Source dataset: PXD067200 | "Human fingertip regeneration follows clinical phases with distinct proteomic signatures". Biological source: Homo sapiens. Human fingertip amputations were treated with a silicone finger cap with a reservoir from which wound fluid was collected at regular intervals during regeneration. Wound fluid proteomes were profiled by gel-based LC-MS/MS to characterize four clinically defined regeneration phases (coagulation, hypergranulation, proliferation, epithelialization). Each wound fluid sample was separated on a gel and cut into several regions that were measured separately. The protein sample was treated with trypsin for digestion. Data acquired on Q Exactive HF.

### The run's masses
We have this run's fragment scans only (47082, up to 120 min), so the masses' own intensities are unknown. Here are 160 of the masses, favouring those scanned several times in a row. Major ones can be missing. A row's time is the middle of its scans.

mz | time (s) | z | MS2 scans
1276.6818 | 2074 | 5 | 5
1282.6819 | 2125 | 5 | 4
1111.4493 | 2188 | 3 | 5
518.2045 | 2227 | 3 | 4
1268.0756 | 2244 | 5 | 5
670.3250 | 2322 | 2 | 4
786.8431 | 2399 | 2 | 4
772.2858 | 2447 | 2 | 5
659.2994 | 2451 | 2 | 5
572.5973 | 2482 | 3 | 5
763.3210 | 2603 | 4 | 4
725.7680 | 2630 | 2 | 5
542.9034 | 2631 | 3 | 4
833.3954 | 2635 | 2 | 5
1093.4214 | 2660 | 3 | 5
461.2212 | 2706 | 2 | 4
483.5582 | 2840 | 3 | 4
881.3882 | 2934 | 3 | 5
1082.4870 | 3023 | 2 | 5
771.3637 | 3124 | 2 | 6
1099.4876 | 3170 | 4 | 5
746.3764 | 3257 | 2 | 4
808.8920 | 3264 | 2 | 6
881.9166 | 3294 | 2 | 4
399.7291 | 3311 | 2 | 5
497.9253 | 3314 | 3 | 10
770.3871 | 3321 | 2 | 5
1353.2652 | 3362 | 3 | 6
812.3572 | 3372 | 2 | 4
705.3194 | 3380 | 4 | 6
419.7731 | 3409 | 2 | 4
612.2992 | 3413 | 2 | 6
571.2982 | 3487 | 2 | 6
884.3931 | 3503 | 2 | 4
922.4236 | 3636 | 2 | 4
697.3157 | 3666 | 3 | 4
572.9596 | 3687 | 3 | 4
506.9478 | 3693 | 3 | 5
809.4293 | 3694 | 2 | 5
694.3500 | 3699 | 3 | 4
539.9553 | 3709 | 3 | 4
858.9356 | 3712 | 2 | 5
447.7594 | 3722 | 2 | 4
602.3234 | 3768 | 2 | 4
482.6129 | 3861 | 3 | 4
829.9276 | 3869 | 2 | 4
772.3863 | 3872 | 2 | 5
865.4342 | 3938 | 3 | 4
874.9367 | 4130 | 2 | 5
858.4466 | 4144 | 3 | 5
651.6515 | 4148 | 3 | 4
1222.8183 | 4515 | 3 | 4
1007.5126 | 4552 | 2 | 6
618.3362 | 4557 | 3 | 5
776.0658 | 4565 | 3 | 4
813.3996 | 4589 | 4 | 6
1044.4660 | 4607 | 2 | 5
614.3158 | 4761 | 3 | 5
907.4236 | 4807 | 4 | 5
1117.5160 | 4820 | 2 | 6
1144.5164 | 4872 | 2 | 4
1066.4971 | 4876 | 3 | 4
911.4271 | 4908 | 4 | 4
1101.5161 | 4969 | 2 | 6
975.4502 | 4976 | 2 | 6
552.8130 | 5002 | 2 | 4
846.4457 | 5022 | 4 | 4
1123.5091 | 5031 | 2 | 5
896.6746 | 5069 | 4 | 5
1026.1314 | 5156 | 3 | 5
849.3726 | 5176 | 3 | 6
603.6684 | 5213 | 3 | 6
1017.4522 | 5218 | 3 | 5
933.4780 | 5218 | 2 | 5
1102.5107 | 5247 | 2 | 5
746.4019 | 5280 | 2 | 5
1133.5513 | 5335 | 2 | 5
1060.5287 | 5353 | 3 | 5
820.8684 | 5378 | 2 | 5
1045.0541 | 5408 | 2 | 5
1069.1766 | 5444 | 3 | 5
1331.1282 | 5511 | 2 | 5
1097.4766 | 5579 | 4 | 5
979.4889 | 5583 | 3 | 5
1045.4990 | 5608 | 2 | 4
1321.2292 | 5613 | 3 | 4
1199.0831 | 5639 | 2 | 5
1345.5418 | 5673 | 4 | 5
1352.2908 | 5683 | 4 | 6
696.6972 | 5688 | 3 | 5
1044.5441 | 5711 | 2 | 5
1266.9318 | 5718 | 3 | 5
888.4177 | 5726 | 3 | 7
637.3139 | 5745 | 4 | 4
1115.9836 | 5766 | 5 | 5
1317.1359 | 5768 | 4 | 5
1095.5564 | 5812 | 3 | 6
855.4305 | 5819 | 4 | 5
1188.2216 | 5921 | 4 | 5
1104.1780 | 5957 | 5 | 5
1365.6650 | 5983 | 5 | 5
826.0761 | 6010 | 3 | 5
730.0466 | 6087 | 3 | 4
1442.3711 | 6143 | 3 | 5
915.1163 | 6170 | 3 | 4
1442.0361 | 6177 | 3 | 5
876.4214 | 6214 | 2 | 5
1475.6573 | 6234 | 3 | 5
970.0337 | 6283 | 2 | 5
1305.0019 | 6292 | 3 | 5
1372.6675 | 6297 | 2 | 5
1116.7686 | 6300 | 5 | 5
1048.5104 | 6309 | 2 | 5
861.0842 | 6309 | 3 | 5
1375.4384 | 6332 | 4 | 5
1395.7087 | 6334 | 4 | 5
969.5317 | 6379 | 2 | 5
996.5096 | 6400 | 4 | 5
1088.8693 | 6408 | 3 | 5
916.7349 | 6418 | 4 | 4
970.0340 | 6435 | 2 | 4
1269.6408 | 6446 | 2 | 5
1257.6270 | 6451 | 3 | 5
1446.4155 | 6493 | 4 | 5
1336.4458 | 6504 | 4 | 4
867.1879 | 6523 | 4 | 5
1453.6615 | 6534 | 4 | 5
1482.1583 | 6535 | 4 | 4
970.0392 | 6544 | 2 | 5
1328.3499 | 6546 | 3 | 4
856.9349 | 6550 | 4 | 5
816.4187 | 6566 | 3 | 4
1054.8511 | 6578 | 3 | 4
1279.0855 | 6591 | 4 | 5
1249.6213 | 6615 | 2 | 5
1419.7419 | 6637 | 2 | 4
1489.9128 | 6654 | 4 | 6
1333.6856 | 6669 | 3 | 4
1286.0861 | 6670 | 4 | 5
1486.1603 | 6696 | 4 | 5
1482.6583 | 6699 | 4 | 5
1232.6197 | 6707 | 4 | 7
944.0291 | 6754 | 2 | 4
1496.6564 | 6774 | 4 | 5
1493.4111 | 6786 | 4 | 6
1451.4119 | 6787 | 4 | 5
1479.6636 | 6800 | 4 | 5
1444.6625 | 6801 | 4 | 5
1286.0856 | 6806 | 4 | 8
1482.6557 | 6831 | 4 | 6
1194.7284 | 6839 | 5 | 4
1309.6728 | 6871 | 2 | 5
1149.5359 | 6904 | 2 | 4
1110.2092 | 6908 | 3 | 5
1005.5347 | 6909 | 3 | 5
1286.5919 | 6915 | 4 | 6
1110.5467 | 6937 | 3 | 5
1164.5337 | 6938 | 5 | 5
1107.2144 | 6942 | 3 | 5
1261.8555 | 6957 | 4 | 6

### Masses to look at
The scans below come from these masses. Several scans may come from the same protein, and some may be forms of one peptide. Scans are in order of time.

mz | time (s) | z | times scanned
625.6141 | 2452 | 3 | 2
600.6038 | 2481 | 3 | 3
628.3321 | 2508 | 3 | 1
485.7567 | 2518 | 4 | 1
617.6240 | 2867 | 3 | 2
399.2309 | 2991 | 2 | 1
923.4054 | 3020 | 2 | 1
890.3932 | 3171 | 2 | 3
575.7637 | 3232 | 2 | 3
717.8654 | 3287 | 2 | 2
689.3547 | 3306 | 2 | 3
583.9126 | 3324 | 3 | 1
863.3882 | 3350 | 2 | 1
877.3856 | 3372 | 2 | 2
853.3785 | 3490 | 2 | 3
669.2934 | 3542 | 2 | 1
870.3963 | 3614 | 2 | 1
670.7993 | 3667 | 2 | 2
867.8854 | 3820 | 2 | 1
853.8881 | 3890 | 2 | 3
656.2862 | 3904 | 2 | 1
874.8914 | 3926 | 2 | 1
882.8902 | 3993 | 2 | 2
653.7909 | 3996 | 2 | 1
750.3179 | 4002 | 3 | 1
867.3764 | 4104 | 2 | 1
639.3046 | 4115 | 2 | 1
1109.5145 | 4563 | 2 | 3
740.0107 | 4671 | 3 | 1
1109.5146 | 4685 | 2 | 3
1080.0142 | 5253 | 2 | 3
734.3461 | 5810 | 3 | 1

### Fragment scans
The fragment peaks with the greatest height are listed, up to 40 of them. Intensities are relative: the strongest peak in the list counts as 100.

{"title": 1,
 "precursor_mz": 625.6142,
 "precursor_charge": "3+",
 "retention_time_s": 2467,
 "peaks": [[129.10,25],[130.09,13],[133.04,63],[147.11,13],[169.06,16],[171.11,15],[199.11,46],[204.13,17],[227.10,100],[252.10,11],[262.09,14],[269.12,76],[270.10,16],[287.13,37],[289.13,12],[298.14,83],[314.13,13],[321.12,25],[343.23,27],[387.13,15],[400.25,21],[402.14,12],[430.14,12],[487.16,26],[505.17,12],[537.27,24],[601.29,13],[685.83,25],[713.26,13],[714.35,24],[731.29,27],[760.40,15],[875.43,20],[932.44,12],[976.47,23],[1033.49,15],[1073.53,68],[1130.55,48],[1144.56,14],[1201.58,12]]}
Peak identities:
147.11	y1
343.23	y3
760.40	y6
875.43	y7
976.47	y8
1073.53	y9
537.27	y9++
1144.56	y10
685.83	y12++
505.17	b4
129.10	y1-H2O
130.09	y1-NH3
487.16	b4-H2O
713.26	b6-H2O
298.14	int. PEA
314.13	int. PTD
387.13	int. C[Carbamidomethyl]PE
133.04	Imm-C(cam)
Interpretation: [Carbamidomethyl]-EGTC[Carbamidomethyl]PEAPTDEC[Carbamidomethyl]KPVK - 30%; or E[Carbamidomethyl]GTC[Carbamidomethyl]PEAPTDEC[Carbamidomethyl]KPVK - 30%; or EGTC[Carbamidomethyl]PE[Carbamidomethyl]APTDEC[Carbamidomethyl]KPVK - 10%
Protein: Serotransferrin (TF, P02787), if the peptide is right

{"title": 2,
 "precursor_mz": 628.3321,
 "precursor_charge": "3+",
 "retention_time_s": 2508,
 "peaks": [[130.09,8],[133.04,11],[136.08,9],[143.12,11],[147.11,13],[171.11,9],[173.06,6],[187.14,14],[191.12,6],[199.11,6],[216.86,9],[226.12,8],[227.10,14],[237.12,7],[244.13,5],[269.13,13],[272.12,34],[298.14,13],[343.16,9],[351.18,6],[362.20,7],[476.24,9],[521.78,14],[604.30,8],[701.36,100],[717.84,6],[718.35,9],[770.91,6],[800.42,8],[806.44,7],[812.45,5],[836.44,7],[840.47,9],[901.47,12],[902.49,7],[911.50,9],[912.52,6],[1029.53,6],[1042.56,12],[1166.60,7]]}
Peak identities:
147.11	y1
362.20	y4
476.24	y5
604.30	y6
701.36	y7
351.18	y7++
800.42	y8
901.47	y9
1029.53	y10
1166.60	y11
770.91	y14++
806.44	y15++
173.06	b2
272.12	b3
343.16	b4
130.09	y1-NH3
836.44	b8-H2O
244.13	a3
143.12	int. VA-CO
171.11	int. VA
226.12	int. PQ
Interpretation: GDVAFVKHQTVPQNTGGK - 99%
Protein: Serotransferrin (TF, P02787)

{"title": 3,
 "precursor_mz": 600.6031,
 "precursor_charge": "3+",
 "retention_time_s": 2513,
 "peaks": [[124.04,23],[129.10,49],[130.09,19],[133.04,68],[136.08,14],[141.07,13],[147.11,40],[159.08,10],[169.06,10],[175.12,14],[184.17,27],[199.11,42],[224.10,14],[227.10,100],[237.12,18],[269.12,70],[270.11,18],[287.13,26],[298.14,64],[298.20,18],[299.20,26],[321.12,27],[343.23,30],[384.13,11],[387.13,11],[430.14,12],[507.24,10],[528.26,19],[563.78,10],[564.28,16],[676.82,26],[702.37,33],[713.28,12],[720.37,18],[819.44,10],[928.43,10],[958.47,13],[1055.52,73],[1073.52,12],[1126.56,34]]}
Peak identities:
147.11	y1
343.23	y3
958.47	y8
1055.52	y9
528.26	y9++
1126.56	y10
563.78	y10++
676.82	y12++
129.10	y1-H2O
130.09	y1-NH3
169.06	b2-H2O
270.11	b3-H2O
430.14	b4-H2O
159.08	a2
298.14	int. PEA
387.13	int. C[Carbamidomethyl]PE
133.04	Imm-C(cam)
Interpretation: EGTC[Carbamidomethyl]PEAPTD[Dehydrated]EC[Carbamidomethyl]KPVK - 20%; or EGTC[Carbamidomethyl]PEAPT[Dehydrated]DEC[Carbamidomethyl]KPVK - 10%; or EGTC[Carbamidomethyl]PEAPTDE[Dehydrated]C[Carbamidomethyl]KPVK - 5%
Protein: Serotransferrin (TF, P02787), if the peptide is right

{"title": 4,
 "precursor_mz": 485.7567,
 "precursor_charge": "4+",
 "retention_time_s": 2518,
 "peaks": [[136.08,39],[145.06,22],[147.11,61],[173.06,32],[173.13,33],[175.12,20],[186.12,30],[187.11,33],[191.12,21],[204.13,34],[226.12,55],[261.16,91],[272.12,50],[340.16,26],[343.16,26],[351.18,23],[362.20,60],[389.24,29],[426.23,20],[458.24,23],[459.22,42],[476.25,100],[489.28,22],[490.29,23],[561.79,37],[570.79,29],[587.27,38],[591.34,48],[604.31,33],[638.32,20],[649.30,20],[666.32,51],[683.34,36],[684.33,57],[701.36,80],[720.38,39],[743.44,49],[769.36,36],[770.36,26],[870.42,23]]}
Peak identities:
147.11	y1
204.13	y2
261.16	y3
362.20	y4
476.25	y5
604.31	y6
701.36	y7
351.18	y7++
173.06	b2
272.12	b3
343.16	b4
570.79	b10++
186.12	y2-H2O
187.11	y2-NH3
458.24	y5-H2O
459.22	y5-NH3
587.27	y6-NH3
683.34	y7-H2O
684.33	y7-NH3
561.79	b10-H2O++
145.06	a2
226.12	int. PQ
340.16	int. PQN
426.23	int. QTVP
Interpretation: GDVAFVKH[Carbamidomethyl]QTVPQNTGGK - 40%; or GDVAFVK[Carbamidomethyl]HQTVPQNTGGK - 35%
Protein: Serotransferrin (TF, P02787), if the peptide is right

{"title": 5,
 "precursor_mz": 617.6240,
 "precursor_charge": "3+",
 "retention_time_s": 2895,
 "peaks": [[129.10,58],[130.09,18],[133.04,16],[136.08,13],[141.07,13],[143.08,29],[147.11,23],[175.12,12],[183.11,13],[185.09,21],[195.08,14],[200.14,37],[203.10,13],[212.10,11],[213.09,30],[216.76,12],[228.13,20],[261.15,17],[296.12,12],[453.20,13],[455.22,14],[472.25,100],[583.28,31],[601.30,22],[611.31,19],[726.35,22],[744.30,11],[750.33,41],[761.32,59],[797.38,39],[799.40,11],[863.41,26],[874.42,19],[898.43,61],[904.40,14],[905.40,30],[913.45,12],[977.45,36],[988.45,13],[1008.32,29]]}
Peak identities:
147.11	y1
261.15	y2
472.25	y4
601.30	y5
761.32	y6
874.42	y7
988.45	y8
750.33	b7
863.41	b8
977.45	b9
129.10	y1-H2O
130.09	y1-NH3
455.22	y4-NH3
583.28	y5-H2O
744.30	y6-NH3
200.14	int. LN-CO
212.10	int. PN
228.13	int. LN
133.04	Imm-C(cam)
Interpretation: KLC[Carbamidomethyl]M[Oxidation]GSGLNLC[Carbamidomethyl]EPNNK - 99%
Protein: Serotransferrin (TF, P02787)

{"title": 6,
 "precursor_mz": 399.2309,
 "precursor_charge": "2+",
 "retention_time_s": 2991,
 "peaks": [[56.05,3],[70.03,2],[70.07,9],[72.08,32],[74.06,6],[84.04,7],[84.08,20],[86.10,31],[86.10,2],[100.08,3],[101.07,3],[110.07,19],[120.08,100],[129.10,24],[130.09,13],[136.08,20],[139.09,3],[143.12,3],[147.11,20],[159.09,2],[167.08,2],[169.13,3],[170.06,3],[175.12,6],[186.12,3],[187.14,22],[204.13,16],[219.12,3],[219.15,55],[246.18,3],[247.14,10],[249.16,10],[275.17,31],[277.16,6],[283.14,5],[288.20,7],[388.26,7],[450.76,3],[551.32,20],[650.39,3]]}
Peak identities:
147.11	y1
204.13	y2
275.17	y3
388.26	y4
551.32	y5
650.39	y6
247.14	b2
129.10	y1-H2O
130.09	y1-NH3
186.12	y2-H2O
219.15	a2
249.16	int. YI-CO
277.16	int. YI
72.08	Imm-V
84.08	Imm-K-NH3
86.10	Imm-L/I
120.08	Imm-F
136.08	Imm-Y
Interpretation: FVYIAGK - 99%
Protein: Serotransferrin (TF, P02787)

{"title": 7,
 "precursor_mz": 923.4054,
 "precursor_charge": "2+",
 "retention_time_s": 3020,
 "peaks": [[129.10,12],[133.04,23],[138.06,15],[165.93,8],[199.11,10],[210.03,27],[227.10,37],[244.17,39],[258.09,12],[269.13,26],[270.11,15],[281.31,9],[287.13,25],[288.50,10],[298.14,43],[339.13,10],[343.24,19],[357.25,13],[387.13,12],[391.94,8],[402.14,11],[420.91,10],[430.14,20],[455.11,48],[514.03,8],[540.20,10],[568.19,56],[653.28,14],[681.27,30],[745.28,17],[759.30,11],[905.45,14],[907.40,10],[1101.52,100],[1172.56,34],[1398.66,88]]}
Peak identities:
343.24	y3
1101.52	y9
1172.56	y10
1398.66	y12
745.28	b7
129.10	y1-H2O
270.11	b3-H2O
430.14	b4-H2O
298.14	int. PEA
759.30	int. PT[Formyl]DEC[Carbamidomethyl]K
133.04	Imm-C(cam)
Interpretation: EGTC[Carbamidomethyl]PEAPT[Formyl]DEC[Carbamidomethyl]KPVK - 30%; or EGTC[Carbamidomethyl]PEAPTDEC[Carbamidomethyl]K[Formyl]PVK - 5%
Protein: Serotransferrin (TF, P02787), if the peptide is right

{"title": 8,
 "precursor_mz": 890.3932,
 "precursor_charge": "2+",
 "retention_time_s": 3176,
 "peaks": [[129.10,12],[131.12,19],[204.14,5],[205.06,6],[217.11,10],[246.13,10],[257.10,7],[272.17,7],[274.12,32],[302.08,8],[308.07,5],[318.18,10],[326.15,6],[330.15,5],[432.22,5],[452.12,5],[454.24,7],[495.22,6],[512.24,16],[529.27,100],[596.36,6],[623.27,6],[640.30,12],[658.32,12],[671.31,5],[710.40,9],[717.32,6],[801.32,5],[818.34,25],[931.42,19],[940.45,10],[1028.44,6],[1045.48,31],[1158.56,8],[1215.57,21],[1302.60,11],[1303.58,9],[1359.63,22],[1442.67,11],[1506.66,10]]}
Peak identities: none made
Interpretation: unknown

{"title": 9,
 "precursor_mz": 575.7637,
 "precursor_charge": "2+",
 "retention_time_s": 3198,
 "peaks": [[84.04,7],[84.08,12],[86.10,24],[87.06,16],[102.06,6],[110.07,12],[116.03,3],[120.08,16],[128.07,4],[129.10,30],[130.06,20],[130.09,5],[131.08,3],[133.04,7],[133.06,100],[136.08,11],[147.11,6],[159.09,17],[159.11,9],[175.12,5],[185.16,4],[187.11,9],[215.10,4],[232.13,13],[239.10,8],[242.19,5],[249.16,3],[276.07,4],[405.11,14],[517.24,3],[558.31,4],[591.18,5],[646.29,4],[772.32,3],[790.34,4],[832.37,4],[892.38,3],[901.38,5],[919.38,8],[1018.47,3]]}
Peak identities:
133.06	y1
232.13	y2
242.19	b2
517.24	b4
646.29	b5
832.37	b6
1018.47	b8
116.03	y1-NH3
215.10	y2-NH3
901.38	b7-H2O
159.11	int. SV-CO
187.11	int. SV
276.07	int. C[Carbamidomethyl]D
405.11	int. C[Carbamidomethyl]DE
591.18	int. C[Carbamidomethyl]DEW
84.04	Imm-E-H2O
84.08	Imm-K-NH3
86.10	Imm-L/I
87.06	Imm-N
102.06	Imm-E
133.04	Imm-C(cam)
159.09	Imm-W
Interpretation: LKC[Carbamidomethyl]DEWSVN - 99%
Protein: Serotransferrin (TF, P02787)

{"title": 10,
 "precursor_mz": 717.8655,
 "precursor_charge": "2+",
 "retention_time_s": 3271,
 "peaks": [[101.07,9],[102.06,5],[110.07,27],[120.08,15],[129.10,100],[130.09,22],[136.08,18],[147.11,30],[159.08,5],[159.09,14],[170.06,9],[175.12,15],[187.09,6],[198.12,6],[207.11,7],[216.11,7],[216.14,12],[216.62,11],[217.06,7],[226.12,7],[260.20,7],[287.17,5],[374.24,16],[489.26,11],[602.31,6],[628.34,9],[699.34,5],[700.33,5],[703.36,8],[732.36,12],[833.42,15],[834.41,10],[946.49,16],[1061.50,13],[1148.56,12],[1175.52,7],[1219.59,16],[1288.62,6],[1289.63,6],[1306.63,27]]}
Peak identities:
147.11	y1
260.20	y2
374.24	y3
732.36	y5
833.42	y6
946.49	y7
1148.56	y9
1219.59	y10
1306.63	y11
216.14	b2
287.17	b3
602.31	b6
703.36	b7
1061.50	b9
1175.52	b10
1288.62	b11
129.10	y1-H2O
130.09	y1-NH3
198.12	b2-H2O
159.08	int. SA
159.09	Imm-W
1289.63	b11 M+1
Interpretation: KSASDLTWD[Carbamidomethyl]NLK - 70%
Protein: Serotransferrin (TF, P02787), if the peptide is right

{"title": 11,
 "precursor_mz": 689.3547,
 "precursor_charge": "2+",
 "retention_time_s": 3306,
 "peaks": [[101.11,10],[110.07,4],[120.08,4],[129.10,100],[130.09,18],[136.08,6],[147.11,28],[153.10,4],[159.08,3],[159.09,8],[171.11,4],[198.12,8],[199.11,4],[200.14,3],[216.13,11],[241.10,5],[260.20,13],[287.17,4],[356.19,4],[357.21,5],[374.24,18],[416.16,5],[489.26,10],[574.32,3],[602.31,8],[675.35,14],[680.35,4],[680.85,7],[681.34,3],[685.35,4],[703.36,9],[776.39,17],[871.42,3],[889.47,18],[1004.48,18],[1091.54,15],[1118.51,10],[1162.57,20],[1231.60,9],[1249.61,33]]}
Peak identities:
147.11	y1
260.20	y2
374.24	y3
489.26	y4
675.35	y5
776.39	y6
1091.54	y9
1162.57	y10
1249.61	y11
216.13	b2
287.17	b3
602.31	b6
703.36	b7
1118.51	b10
1231.60	b11
129.10	y1-H2O
130.09	y1-NH3
357.21	y3-NH3
198.12	b2-H2O
199.11	b2-NH3
356.19	b4-H2O
685.35	b7-H2O
101.11	a1
574.32	a6
680.35	parent-H2O++
159.08	int. SA
416.16	int. WDN
159.09	Imm-W
Interpretation: KSASDLTWDNLK - 99%
Protein: Serotransferrin (TF, P02787)

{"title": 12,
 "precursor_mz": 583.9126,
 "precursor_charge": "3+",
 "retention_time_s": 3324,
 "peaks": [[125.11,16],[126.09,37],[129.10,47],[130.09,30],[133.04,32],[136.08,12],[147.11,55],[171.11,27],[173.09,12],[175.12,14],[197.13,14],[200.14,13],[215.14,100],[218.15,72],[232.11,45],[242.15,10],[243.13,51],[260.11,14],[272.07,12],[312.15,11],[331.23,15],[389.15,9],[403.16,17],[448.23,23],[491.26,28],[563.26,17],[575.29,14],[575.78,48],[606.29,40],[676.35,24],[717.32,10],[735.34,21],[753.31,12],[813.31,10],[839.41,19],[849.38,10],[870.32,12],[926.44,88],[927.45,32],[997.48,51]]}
Peak identities:
147.11	y1
218.15	y2
331.23	y3
491.26	y4
606.29	y5
735.34	y6
243.13	b2
403.16	b3
813.31	b7
129.10	y1-H2O
130.09	y1-NH3
200.14	y2-H2O
717.32	y6-H2O
215.14	a2
389.15	int. EC[Carbamidomethyl]V
133.04	Imm-C(cam)
Interpretation: IEC[Carbamidomethyl]VSAETTEDC[Carbamidomethyl]IAK with an aluminium ion in place of three protons (+23.958 Da); the site is not settled - 90%
Protein: Serotransferrin (TF, P02787)

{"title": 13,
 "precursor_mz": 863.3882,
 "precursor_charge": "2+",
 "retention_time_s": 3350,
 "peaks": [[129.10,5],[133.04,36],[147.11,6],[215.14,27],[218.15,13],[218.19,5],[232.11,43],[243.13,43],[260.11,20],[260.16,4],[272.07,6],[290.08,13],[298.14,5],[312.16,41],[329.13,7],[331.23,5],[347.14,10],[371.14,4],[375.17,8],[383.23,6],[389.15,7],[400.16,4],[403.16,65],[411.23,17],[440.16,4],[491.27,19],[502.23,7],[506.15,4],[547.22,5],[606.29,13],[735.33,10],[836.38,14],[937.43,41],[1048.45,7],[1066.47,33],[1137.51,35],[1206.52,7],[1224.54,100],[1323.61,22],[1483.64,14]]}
Compared with scan 12, the neutral mass is about 23.95 Da lighter. Recurring here: scan 12's b2, b3, y1, y2, y3, y4, y5 and y6.
Peak identities:
147.11	y1
218.15	y2
331.23	y3
491.27	y4
606.29	y5
735.33	y6
836.38	y7
937.43	y8
1066.47	y9
1137.51	y10
1224.54	y11
1323.61	y12
1483.64	y13
243.13	b2
403.16	b3
502.23	b4
129.10	y1-H2O
1206.52	y11-H2O
215.14	a2
375.17	a3
232.11	int. C[Carbamidomethyl]V-CO
260.11	int. C[Carbamidomethyl]V
272.07	int. EC[Carbamidomethyl]-H2O
290.08	int. EC[Carbamidomethyl]
329.13	int. C[Carbamidomethyl]VS-H2O
347.14	int. C[Carbamidomethyl]VS
371.14	int. EC[Carbamidomethyl]V-H2O
389.15	int. EC[Carbamidomethyl]V
133.04	Imm-C(cam)
Interpretation: IEC[Carbamidomethyl]VSAETTEDC[Carbamidomethyl]IAK - 99%
Protein: Serotransferrin (TF, P02787)

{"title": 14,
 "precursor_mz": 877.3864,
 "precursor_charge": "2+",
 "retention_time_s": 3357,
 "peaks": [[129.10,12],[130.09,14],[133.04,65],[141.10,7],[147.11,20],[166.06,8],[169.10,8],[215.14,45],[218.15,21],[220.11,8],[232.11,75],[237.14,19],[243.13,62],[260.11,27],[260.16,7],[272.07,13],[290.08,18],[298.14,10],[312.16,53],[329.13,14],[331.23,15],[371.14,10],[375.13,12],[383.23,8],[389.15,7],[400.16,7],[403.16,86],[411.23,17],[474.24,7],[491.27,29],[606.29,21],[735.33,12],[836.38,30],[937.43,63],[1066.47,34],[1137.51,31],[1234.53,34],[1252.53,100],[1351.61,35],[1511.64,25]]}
Compared with scan 13, the neutral mass is about 28.00 Da heavier. Recurring here: that scan's y3, y4, y5, y6, y7, y8, y9 and y10. Moved by the same mass: that scan's y11 to 1252.53, y12 to 1351.61, y13 to 1511.64.
Peak identities:
147.11	y1
218.15	y2
331.23	y3
491.27	y4
606.29	y5
735.33	y6
836.38	y7
937.43	y8
1066.47	y9
1137.51	y10
1252.53	y11
1351.61	y12
1511.64	y13
243.13	b2
403.16	b3
129.10	y1-H2O
130.09	y1-NH3
474.24	y4-NH3
1234.53	y11-H2O
215.14	a2
232.11	int. C[Carbamidomethyl]V-CO
260.11	int. C[Carbamidomethyl]V
272.07	int. EC[Carbamidomethyl]-H2O
290.08	int. EC[Carbamidomethyl]
371.14	int. EC[Carbamidomethyl]V-H2O
375.13	int. C[Carbamidomethyl]VS[Formyl]
389.15	int. EC[Carbamidomethyl]V
133.04	Imm-C(cam)
Interpretation: IEC[Carbamidomethyl]VS[Formyl]AETTEDC[Carbamidomethyl]IAK - 90%
Protein: Serotransferrin (TF, P02787)

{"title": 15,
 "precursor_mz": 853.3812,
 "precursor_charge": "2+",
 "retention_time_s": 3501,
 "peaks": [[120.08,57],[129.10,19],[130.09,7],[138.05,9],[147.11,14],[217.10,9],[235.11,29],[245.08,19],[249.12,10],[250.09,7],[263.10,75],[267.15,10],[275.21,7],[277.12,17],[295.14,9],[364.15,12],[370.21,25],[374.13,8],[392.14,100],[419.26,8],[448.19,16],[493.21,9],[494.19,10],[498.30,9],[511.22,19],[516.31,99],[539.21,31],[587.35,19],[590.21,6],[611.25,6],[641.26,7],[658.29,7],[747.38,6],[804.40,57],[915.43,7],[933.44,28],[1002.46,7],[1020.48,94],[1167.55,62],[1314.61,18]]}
Peak identities:
147.11	y1
275.21	y2
419.26	y4
516.31	y5
587.35	y6
747.38	y7
804.40	y8
933.44	y9
1020.48	y10
1167.55	y11
1314.61	y12
263.10	b2
392.14	b3
539.21	b4
129.10	y1-H2O
130.09	y1-NH3
498.30	y5-H2O
915.43	y9-H2O
1002.46	y10-H2O
374.13	b3-H2O
235.11	a2
364.15	a3
511.22	a4
245.08	int. DE
249.12	int. EF-CO
267.15	int. FF-CO
277.12	int. EF
295.14	int. FF
370.21	int. PGSK
120.08	Imm-F
Interpretation: FDEFFSEGC[Carbamidomethyl]APGSKK - 99%
Protein: Serotransferrin (TF, P02787)

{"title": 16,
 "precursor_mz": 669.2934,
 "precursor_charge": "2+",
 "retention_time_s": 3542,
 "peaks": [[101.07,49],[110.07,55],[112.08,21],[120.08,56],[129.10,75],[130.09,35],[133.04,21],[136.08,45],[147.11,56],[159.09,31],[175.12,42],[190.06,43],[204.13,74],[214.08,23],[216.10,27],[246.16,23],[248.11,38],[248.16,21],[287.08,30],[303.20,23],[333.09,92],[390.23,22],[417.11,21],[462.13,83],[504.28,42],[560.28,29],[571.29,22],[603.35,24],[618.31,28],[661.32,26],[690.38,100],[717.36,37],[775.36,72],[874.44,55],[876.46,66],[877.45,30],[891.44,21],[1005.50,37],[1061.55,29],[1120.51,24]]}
Peak identities:
147.11	y1
204.13	y2
303.20	y3
390.23	y4
504.28	y5
603.35	y6
690.38	y7
876.46	y8
1005.50	y9
1120.51	y10
333.09	b2
462.13	b3
129.10	y1-H2O
130.09	y1-NH3
190.06	a1
133.04	Imm-C(cam)
159.09	Imm-W
Interpretation: [Carbamidomethyl]-C[Carbamidomethyl]DEWSVNSVGK - 85%
Protein: Serotransferrin (TF, P02787)

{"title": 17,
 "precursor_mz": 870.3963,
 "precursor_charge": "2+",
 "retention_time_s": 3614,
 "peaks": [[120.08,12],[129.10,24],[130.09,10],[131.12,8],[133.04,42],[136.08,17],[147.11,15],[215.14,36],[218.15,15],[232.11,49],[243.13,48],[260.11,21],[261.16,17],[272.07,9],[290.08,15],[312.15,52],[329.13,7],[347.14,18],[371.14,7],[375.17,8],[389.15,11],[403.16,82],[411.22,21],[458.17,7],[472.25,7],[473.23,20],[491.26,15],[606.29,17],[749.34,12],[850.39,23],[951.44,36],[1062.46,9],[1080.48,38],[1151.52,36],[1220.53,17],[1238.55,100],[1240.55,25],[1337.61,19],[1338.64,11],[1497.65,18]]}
Against scan 13, this peptide measures about 14.02 Da heavier. The peaks in common include that scan's b2, b3, y1, y2, y4 and y5. Shifted by that mass: that scan's y6 to 749.34, y7 to 850.39, y8 to 951.44, y9 to 1080.48, y10 to 1151.52.
Peak identities:
147.11	y1
218.15	y2
491.26	y4
606.29	y5
749.34	y6
850.39	y7
951.44	y8
1080.48	y9
1151.52	y10
1238.55	y11
1337.61	y12
1497.65	y13
243.13	b2
403.16	b3
129.10	y1-H2O
130.09	y1-NH3
1062.46	y9-H2O
1220.53	y11-H2O
215.14	a2
375.17	a3
232.11	int. C[Carbamidomethyl]V-CO
260.11	int. C[Carbamidomethyl]V
272.07	int. EC[Carbamidomethyl]-H2O
290.08	int. EC[Carbamidomethyl]
329.13	int. C[Carbamidomethyl]VS-H2O
347.14	int. C[Carbamidomethyl]VS
389.15	int. EC[Carbamidomethyl]V
133.04	Imm-C(cam)
Interpretation: IEC[Carbamidomethyl]VSAETTE[Methyl]DC[Carbamidomethyl]IAK - 90%
Protein: Serotransferrin (TF, P02787)

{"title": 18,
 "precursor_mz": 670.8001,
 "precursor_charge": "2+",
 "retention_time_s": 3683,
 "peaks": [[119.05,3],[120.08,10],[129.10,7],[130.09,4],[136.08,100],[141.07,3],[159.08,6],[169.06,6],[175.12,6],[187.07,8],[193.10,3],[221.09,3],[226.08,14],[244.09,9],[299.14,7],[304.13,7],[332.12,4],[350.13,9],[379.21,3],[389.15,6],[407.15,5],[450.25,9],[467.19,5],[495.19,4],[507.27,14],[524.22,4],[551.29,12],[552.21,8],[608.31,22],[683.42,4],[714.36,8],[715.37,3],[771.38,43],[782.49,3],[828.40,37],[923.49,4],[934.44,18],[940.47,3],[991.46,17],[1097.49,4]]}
Peak identities:
175.12	y1
450.25	y4
551.29	y5
714.36	y6
771.38	y7
934.44	y8
244.09	b2
407.15	b3
226.08	b2-H2O
389.15	b3-H2O
552.21	b4-H2O
159.08	a1
193.10	int. GY-CO
221.09	int. GY
120.08	Imm-F
136.08	Imm-Y
Interpretation: E[Carbamidomethyl]GYYGYTGAFR - 50%
Protein: Serotransferrin (TF, P02787), if the peptide is right

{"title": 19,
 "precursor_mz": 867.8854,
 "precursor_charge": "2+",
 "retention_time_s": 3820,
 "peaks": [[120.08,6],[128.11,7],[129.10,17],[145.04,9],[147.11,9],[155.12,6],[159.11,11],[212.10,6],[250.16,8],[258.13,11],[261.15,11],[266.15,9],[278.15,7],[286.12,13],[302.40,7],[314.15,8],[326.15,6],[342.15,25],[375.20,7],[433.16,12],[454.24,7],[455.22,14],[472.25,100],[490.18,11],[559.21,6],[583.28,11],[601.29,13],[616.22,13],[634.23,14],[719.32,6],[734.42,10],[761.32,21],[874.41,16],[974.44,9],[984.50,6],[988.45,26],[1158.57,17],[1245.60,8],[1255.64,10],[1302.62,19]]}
Relative to scan 5, this peptide measures about 116.09 Da lighter. Shared peaks include that scan's y1, y2, y4, y5, y6, y7 and y8. Moved by the same mass: scan 5's b7 to 634.23 (b6 here).
Peak identities:
147.11	y1
261.15	y2
375.20	y3
472.25	y4
601.29	y5
761.32	y6
874.41	y7
988.45	y8
1158.57	y10
1245.60	y11
1302.62	y12
433.16	b3
490.18	b4
634.23	b6
974.44	b9
129.10	y1-H2O
454.24	y4-H2O
455.22	y4-NH3
583.28	y5-H2O
559.21	b5-H2O
616.22	b6-H2O
212.10	int. PN
326.15	int. PNN
Interpretation: [Formyl]-LC[Carbamidomethyl]MGSGLNLC[Carbamidomethyl]EPNNK - 90%
Protein: Serotransferrin (TF, P02787)

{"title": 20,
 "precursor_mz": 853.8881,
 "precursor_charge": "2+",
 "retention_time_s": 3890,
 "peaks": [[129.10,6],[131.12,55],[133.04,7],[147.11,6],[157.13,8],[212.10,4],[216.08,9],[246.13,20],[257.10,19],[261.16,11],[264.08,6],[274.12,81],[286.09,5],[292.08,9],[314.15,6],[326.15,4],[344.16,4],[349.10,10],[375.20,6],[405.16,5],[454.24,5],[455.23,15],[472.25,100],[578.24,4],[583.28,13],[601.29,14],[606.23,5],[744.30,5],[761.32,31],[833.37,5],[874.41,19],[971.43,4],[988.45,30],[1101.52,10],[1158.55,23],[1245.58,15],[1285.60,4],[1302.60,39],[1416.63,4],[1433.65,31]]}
Relative to scan 19, the neutral mass is about 27.99 Da lighter. The peaks in common include that scan's y4, y5, y6, y7, y8, y10, y11 and y12. Shifted by that mass: scan 19's b3 to 405.16, b6 to 606.23.
Peak identities:
147.11	y1
261.16	y2
375.20	y3
472.25	y4
601.29	y5
761.32	y6
874.41	y7
988.45	y8
1101.52	y9
1158.55	y10
1245.58	y11
1302.60	y12
1433.65	y13
274.12	b2
405.16	b3
606.23	b6
833.37	b8
129.10	y1-H2O
454.24	y4-H2O
455.23	y4-NH3
583.28	y5-H2O
744.30	y6-NH3
971.43	y8-NH3
1416.63	y13-NH3
246.13	a2
578.24	a6
212.10	int. PN
264.08	int. C[Carbamidomethyl]M-CO
292.08	int. C[Carbamidomethyl]M
326.15	int. PNN
349.10	int. C[Carbamidomethyl]MG
133.04	Imm-C(cam)
Interpretation: LC[Carbamidomethyl]MGSGLNLC[Carbamidomethyl]EPNNK - 99%
Protein: Serotransferrin (TF, P02787)

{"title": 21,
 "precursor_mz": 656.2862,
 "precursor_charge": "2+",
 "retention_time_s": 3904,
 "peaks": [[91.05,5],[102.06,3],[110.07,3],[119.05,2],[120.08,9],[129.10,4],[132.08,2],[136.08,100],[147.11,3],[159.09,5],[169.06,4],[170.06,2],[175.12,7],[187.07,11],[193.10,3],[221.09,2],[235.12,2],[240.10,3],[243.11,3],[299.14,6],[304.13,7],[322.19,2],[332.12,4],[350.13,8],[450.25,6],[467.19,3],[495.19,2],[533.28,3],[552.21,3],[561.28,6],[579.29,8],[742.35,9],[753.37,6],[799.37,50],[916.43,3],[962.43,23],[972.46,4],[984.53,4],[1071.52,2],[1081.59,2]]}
Peak identities:
175.12	y1
322.19	y2
450.25	y4
579.29	y5
742.35	y6
799.37	y7
962.43	y8
187.07	b2
350.13	b3
561.28	y5-H2O
169.06	b2-H2O
332.12	b3-H2O
495.19	b4-H2O
552.21	b5-H2O
102.06	a1
193.10	int. GY-CO
221.09	int. GY
120.08	Imm-F
136.08	Imm-Y
Interpretation: EGYYGYT[Formyl]GAFR - 90%
Protein: Serotransferrin (TF, P02787)

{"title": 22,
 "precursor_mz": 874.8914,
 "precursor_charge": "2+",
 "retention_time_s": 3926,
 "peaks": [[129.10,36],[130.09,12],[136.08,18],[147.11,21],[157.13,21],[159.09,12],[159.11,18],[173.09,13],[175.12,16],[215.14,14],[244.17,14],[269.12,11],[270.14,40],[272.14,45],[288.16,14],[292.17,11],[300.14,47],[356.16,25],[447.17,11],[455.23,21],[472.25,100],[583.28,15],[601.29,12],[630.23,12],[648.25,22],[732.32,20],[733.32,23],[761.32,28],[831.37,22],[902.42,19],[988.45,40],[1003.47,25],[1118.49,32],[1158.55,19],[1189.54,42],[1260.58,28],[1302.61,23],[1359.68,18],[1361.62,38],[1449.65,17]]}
Relative to scan 20, this peptide measures about 42.01 Da heavier. The peaks in common include that scan's y1, y4, y5, y10 and y12. Moved by the same mass: scan 20's b3 to 447.17, b6 to 648.25.
Peak identities:
147.11	y1
472.25	y4
601.29	y5
1158.55	y10
1302.61	y12
1449.65	y13
300.14	b2
447.17	b3
648.25	b6
761.32	b7
988.45	b9
129.10	y1-H2O
130.09	y1-NH3
455.23	y4-NH3
583.28	y5-H2O
630.23	b6-H2O
272.14	a2
Interpretation: [Delta:H(2)C(2)]-LC[Carbamidomethyl]M[Oxidation]GSGLNLC[Carbamidomethyl]EPNNK - 85%
Protein: Serotransferrin (TF, P02787)

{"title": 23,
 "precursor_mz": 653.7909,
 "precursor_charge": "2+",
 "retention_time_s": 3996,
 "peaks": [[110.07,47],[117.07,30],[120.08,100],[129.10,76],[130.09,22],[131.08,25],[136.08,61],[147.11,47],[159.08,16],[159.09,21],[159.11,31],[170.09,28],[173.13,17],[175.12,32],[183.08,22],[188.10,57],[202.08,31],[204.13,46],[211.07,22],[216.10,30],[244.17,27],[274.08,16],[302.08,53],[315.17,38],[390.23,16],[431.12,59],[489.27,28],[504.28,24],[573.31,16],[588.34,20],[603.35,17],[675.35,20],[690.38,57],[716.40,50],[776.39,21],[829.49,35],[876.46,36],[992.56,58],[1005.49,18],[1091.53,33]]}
Compared with scan 16, this peptide measures about 31.01 Da lighter. The peaks in common include scan 16's y1, y2, y4, y5, y6, y7, y8 and y9. Shifted by that mass: that scan's b2 to 302.08, b3 to 431.12.
Peak identities:
147.11	y1
204.13	y2
390.23	y4
504.28	y5
603.35	y6
690.38	y7
876.46	y8
1005.49	y9
302.08	b2
431.12	b3
129.10	y1-H2O
130.09	y1-NH3
274.08	a2
159.09	Imm-W
Interpretation: [Delta:H(2)C(2)]-C[Carbamidomethyl]DEWSVNSVGK - 90%
Protein: Serotransferrin (TF, P02787)

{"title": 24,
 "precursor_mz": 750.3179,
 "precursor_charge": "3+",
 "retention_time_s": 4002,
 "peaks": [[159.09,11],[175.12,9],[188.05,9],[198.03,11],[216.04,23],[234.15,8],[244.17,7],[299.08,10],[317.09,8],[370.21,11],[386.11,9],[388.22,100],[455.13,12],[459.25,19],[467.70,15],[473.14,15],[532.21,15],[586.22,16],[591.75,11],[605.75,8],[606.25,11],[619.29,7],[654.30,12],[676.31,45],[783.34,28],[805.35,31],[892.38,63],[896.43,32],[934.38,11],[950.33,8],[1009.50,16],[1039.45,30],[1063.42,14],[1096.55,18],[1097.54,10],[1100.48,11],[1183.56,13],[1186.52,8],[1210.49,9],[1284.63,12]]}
Peak identities:
234.15	y2
388.22	y4
459.25	y5
619.29	y6
676.31	y7
805.35	y8
892.38	y9
1039.45	y10
1186.52	y11
934.38	b7
467.70	b7++
1063.42	b8
532.21	b8++
1210.49	b9
605.75	b9++
370.21	y4-H2O
606.25	b9++ M+1
Interpretation: INHC[Trioxidation]RFDEFFSEGC[Carbamidomethyl]APGSK - 80%
Protein: Serotransferrin (TF, P02787), if the peptide is right

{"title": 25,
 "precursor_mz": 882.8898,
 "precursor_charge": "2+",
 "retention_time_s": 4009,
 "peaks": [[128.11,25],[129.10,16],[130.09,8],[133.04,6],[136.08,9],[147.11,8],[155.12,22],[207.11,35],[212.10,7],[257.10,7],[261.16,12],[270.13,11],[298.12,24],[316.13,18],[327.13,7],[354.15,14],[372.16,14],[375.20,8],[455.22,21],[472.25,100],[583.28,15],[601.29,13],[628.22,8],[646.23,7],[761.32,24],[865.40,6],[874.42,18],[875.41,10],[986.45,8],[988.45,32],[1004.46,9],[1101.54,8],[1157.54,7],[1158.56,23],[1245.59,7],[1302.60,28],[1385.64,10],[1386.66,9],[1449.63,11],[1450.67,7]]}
Compared with scan 22, this peptide measures about 16.00 Da heavier. The peaks in common include scan 22's y1, y4, y5, y10, y12 and y13. Shifted by that mass: scan 22's b2 to 316.13, b9 to 1004.46.
Peak identities:
147.11	y1
261.16	y2
375.20	y3
472.25	y4
601.29	y5
761.32	y6
874.42	y7
988.45	y8
1101.54	y9
1158.56	y10
1245.59	y11
1302.60	y12
1449.63	y13
316.13	b2
1004.46	b9
129.10	y1-H2O
130.09	y1-NH3
455.22	y4-NH3
583.28	y5-H2O
298.12	b2-H2O
646.23	b6-H2O
986.45	b9-H2O
128.11	a1
212.10	int. PN
133.04	Imm-C(cam)
Interpretation: [Acetyl]-LC[Carbamidomethyl]M[Oxidation]GSGLNLC[Carbamidomethyl]EPNNK - 85%
Protein: Serotransferrin (TF, P02787)

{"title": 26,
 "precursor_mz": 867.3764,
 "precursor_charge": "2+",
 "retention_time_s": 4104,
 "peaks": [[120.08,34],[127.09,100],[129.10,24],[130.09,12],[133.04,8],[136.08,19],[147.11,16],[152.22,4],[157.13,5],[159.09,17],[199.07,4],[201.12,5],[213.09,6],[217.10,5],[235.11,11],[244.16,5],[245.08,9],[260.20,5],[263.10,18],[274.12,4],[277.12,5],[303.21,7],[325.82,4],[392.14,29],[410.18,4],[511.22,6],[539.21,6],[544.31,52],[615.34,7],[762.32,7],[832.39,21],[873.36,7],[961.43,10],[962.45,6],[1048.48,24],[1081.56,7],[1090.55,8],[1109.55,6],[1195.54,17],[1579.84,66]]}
Against scan 15, this peptide measures about 27.99 Da heavier. Recurring here: that scan's b2, b3, b4 and y1. Shifted by that mass: that scan's y2 to 303.21, y5 to 544.31, y6 to 615.34, y8 to 832.39, y9 to 961.43.
Peak identities:
147.11	y1
303.21	y2
544.31	y5
615.34	y6
832.39	y8
961.43	y9
1048.48	y10
1195.54	y11
263.10	b2
392.14	b3
539.21	b4
129.10	y1-H2O
130.09	y1-NH3
235.11	a2
511.22	a4
245.08	int. DE
277.12	int. EF
120.08	Imm-F
133.04	Imm-C(cam)
Interpretation: FDEFFSEGC[Carbamidomethyl]APGSK[Formyl]K - 60%; or FDEFFSEGC[Carbamidomethyl]APGS[Formyl]KK - 30%
Protein: Serotransferrin (TF, P02787)

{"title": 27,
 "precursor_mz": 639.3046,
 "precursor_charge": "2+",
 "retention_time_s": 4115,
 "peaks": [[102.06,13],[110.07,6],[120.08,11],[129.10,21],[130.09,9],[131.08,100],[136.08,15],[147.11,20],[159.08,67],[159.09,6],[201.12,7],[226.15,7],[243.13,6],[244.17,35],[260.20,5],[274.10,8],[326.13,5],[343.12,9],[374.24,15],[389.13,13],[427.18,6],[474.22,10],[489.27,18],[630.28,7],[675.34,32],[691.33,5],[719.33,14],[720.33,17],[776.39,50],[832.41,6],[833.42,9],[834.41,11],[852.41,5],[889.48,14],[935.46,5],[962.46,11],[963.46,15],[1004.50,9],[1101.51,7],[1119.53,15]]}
Against scan 11, this peptide measures about 100.10 Da lighter. Shared peaks include that scan's y1, y2, y3, y4, y5 and y6.
Peak identities:
147.11	y1
260.20	y2
374.24	y3
489.27	y4
675.34	y5
776.39	y6
889.48	y7
1004.50	y8
1119.53	y9
159.08	b2
274.10	b3
389.13	b4
129.10	y1-H2O
130.09	y1-NH3
1101.51	y9-H2O
131.08	a2
159.09	Imm-W
Interpretation: SAS[Formyl]DLTWDNLK - 90%
Protein: Serotransferrin (TF, P02787)

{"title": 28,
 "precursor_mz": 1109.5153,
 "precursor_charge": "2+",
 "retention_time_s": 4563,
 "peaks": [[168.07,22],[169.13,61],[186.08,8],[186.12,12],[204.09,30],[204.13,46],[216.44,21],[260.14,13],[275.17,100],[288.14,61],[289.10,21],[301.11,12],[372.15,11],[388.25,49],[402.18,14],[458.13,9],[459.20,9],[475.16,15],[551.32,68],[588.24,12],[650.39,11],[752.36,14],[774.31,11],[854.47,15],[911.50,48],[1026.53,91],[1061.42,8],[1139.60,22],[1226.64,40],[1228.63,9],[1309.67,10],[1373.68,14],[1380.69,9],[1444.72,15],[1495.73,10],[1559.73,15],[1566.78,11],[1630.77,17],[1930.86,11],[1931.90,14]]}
Relative to scan 6, this peptide measures about 1420.57 Da heavier. The peaks in common include that scan's y2, y3, y4, y5 and y6.
Peak identities:
204.13	y2
275.17	y3
388.25	y4
551.32	y5
650.39	y6
854.47	y8
911.50	y9
1026.53	y10
1139.60	y11
1226.64	y12
1373.68	y13
1444.72	y14
1559.73	y15
1630.77	y16
1930.86	y19
288.14	b2
402.18	b3
459.20	b4
588.24	b5
774.31	b7
186.12	y2-H2O
1309.67	y13-CH4SO
1495.73	y15-CH4SO
1566.78	y16-CH4SO
260.14	a2
301.11	int. NGE
372.15	int. NGEA
Interpretation: [Carbamyl]-IMNGEADAM[Oxidation]SLDGGFVYIAGK - 70%
Protein: Serotransferrin (TF, P02787), if the peptide is right

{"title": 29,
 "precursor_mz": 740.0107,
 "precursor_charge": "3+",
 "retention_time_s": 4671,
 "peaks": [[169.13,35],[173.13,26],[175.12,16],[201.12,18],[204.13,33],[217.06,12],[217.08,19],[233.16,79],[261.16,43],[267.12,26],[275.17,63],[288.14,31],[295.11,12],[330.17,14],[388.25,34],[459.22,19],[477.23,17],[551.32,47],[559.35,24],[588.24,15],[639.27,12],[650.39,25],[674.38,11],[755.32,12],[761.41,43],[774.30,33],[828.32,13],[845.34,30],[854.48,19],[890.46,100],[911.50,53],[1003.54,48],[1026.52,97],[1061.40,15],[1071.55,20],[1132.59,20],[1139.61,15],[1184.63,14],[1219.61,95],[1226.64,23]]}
Compared with scan 6, the neutral mass is about 1420.56 Da heavier. The peaks in common include that scan's y2, y3, y4, y5 and y6.
Peak identities:
204.13	y2
275.17	y3
388.25	y4
551.32	y5
650.39	y6
854.48	y8
911.50	y9
1026.52	y10
1139.61	y11
1226.64	y12
288.14	b2
588.24	b5
774.30	b7
845.34	b8
828.32	b8-NH3
1061.40	b10-H2O
173.13	int. SL-CO
201.12	int. SL
Interpretation: [Carbamyl]-IMNGEADAM[Oxidation]SLDGGFVYIAGK - 75%
Protein: Serotransferrin (TF, P02787), if the peptide is right

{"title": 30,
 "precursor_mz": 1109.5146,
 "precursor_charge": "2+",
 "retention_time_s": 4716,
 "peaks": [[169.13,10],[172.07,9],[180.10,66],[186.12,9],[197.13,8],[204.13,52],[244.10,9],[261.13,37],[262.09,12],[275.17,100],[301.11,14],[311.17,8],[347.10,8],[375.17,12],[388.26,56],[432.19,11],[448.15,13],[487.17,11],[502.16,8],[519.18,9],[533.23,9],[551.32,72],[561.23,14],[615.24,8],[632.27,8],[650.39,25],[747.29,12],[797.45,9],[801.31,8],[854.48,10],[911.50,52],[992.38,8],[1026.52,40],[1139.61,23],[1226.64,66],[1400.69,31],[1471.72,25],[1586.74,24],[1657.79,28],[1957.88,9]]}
Peak identities:
204.13	y2
275.17	y3
388.26	y4
551.32	y5
650.39	y6
797.45	y7
854.48	y8
911.50	y9
1026.52	y10
1139.61	y11
1226.64	y12
992.38	b9
186.12	y2-H2O
172.07	int. NG
301.11	int. NGE
Interpretation: [Carbamyl]-IMNGEADAM[Oxidation]SLDGGFVYIAGK - 40%; or [Carbamyl]-IM[Oxidation]NGEADAMSLDGGFVYIAGK - 15%
Protein: Serotransferrin (TF, P02787), if the peptide is right

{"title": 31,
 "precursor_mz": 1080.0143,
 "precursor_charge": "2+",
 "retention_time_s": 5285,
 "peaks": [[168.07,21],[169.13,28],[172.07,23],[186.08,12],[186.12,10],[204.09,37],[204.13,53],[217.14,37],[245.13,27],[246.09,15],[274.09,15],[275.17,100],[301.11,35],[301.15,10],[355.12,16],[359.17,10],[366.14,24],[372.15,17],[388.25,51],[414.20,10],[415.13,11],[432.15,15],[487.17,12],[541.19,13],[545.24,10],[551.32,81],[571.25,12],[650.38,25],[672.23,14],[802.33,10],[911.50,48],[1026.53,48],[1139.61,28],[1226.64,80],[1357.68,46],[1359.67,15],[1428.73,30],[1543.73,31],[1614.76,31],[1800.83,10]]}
Relative to scan 6, the neutral mass is about 1361.57 Da heavier. Recurring here: that scan's y2, y3, y4, y5 and y6.
Peak identities:
204.13	y2
275.17	y3
388.25	y4
551.32	y5
650.38	y6
911.50	y9
1026.53	y10
1139.61	y11
1226.64	y12
1357.68	y13
1428.73	y14
1543.73	y15
1614.76	y16
1800.83	y18
245.13	b2
359.17	b3
545.24	b5
802.33	b8
186.12	y2-H2O
217.14	a2
172.07	int. NG
246.09	int. MN
301.11	int. NGE
372.15	int. NGEA
432.15	int. MNGE
Interpretation: IMNGEADAMSLDGGFVYIAGK - 99%
Protein: Serotransferrin (TF, P02787)

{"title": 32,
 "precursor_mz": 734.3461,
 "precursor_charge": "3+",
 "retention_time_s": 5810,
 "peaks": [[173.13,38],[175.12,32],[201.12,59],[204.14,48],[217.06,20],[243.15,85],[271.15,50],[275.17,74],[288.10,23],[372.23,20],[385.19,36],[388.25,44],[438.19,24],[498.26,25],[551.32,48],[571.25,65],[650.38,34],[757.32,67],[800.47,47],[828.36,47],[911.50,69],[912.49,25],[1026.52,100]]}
Relative to scan 31, the neutral mass is about 42.00 Da heavier. Recurring here: scan 31's y2, y3, y4, y5, y6, y9 and y10.
Peak identities:
204.14	y2
275.17	y3
388.25	y4
551.32	y5
650.38	y6
911.50	y9
1026.52	y10
271.15	b2
385.19	b3
571.25	b5
757.32	b7
828.36	b8
243.15	a2
173.13	int. SL-CO
201.12	int. SL
Interpretation: [Delta:H(2)C(2)]-IMNGEADAM[Oxidation]SLDGGFVYIAGK - 90%
Protein: Serotransferrin (TF, P02787)

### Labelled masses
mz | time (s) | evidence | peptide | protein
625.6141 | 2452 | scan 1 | [Carbamidomethyl]-EGTC[Carbamidomethyl]PEAPTDEC[Carbamidomethyl]KPVK (only a guess) | TF, if the peptide is right
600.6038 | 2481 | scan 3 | EGTC[Carbamidomethyl]PEAPTD[Dehydrated]EC[Carbamidomethyl]KPVK (only a guess) | TF, if the peptide is right
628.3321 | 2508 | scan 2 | GDVAFVKHQTVPQNTGGK | TF
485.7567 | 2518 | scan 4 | GDVAFVKH[Carbamidomethyl]QTVPQNTGGK (only a guess) | TF, if the peptide is right
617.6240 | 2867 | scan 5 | KLC[Carbamidomethyl]M[Oxidation]GSGLNLC[Carbamidomethyl]EPNNK | TF
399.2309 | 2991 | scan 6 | FVYIAGK | TF
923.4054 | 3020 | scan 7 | EGTC[Carbamidomethyl]PEAPT[Formyl]DEC[Carbamidomethyl]KPVK (only a guess) | TF, if the peptide is right
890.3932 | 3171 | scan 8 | no label | -
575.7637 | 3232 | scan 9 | LKC[Carbamidomethyl]DEWSVN | TF
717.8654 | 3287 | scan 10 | KSASDLTWD[Carbamidomethyl]NLK (uncertain) | TF, if the peptide is right
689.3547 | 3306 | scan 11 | KSASDLTWDNLK | TF
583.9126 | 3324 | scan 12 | IEC[Carbamidomethyl]VSAETTEDC[Carbamidomethyl]IAK, carrying an aluminium ion in place of three protons (+23.958 Da) at an undetermined site | TF
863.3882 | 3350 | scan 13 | IEC[Carbamidomethyl]VSAETTEDC[Carbamidomethyl]IAK | TF
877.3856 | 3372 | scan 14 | IEC[Carbamidomethyl]VS[Formyl]AETTEDC[Carbamidomethyl]IAK | TF
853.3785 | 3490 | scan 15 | FDEFFSEGC[Carbamidomethyl]APGSKK | TF
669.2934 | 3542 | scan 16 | [Carbamidomethyl]-C[Carbamidomethyl]DEWSVNSVGK | TF
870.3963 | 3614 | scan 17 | IEC[Carbamidomethyl]VSAETTE[Methyl]DC[Carbamidomethyl]IAK | TF
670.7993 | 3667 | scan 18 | E[Carbamidomethyl]GYYGYTGAFR (only a guess) | TF, if the peptide is right
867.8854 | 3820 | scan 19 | [Formyl]-LC[Carbamidomethyl]MGSGLNLC[Carbamidomethyl]EPNNK | TF
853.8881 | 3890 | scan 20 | LC[Carbamidomethyl]MGSGLNLC[Carbamidomethyl]EPNNK | TF
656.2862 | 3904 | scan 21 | EGYYGYT[Formyl]GAFR | TF
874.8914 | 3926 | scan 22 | [Delta:H(2)C(2)]-LC[Carbamidomethyl]M[Oxidation]GSGLNLC[Carbamidomethyl]EPNNK | TF
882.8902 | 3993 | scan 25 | [Acetyl]-LC[Carbamidomethyl]M[Oxidation]GSGLNLC[Carbamidomethyl]EPNNK | TF
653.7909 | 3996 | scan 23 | [Delta:H(2)C(2)]-C[Carbamidomethyl]DEWSVNSVGK | TF
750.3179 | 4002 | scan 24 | INHC[Trioxidation]RFDEFFSEGC[Carbamidomethyl]APGSK (uncertain) | TF, if the peptide is right
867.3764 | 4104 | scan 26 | FDEFFSEGC[Carbamidomethyl]APGSK[Formyl]K (site uncertain) | TF
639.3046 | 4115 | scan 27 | SAS[Formyl]DLTWDNLK | TF
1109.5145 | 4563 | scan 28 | [Carbamyl]-IMNGEADAM[Oxidation]SLDGGFVYIAGK (uncertain) | TF, if the peptide is right
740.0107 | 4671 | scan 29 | [Carbamyl]-IMNGEADAM[Oxidation]SLDGGFVYIAGK (uncertain) | TF, if the peptide is right
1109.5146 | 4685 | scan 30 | [Carbamyl]-IMNGEADAM[Oxidation]SLDGGFVYIAGK (only a guess) | TF, if the peptide is right
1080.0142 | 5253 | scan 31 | IMNGEADAMSLDGGFVYIAGK | TF
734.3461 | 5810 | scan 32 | [Delta:H(2)C(2)]-IMNGEADAM[Oxidation]SLDGGFVYIAGK | TF

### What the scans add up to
- Scans 2, 5, 6, 9, 11, 12, 13, 14, 15, 16, 17, 19, 20, 21, 22, 23, 25, 26, 27, 31 and 32: 12 peptides of Serotransferrin (TF, P02787). These scans cover residues 372-420, 453-464, 495-509, 515-541 and 547-564 of its 698 residues. Scans 1, 3, 4, 7, 10, 18, 24, 28, 29 and 30 may belong here too.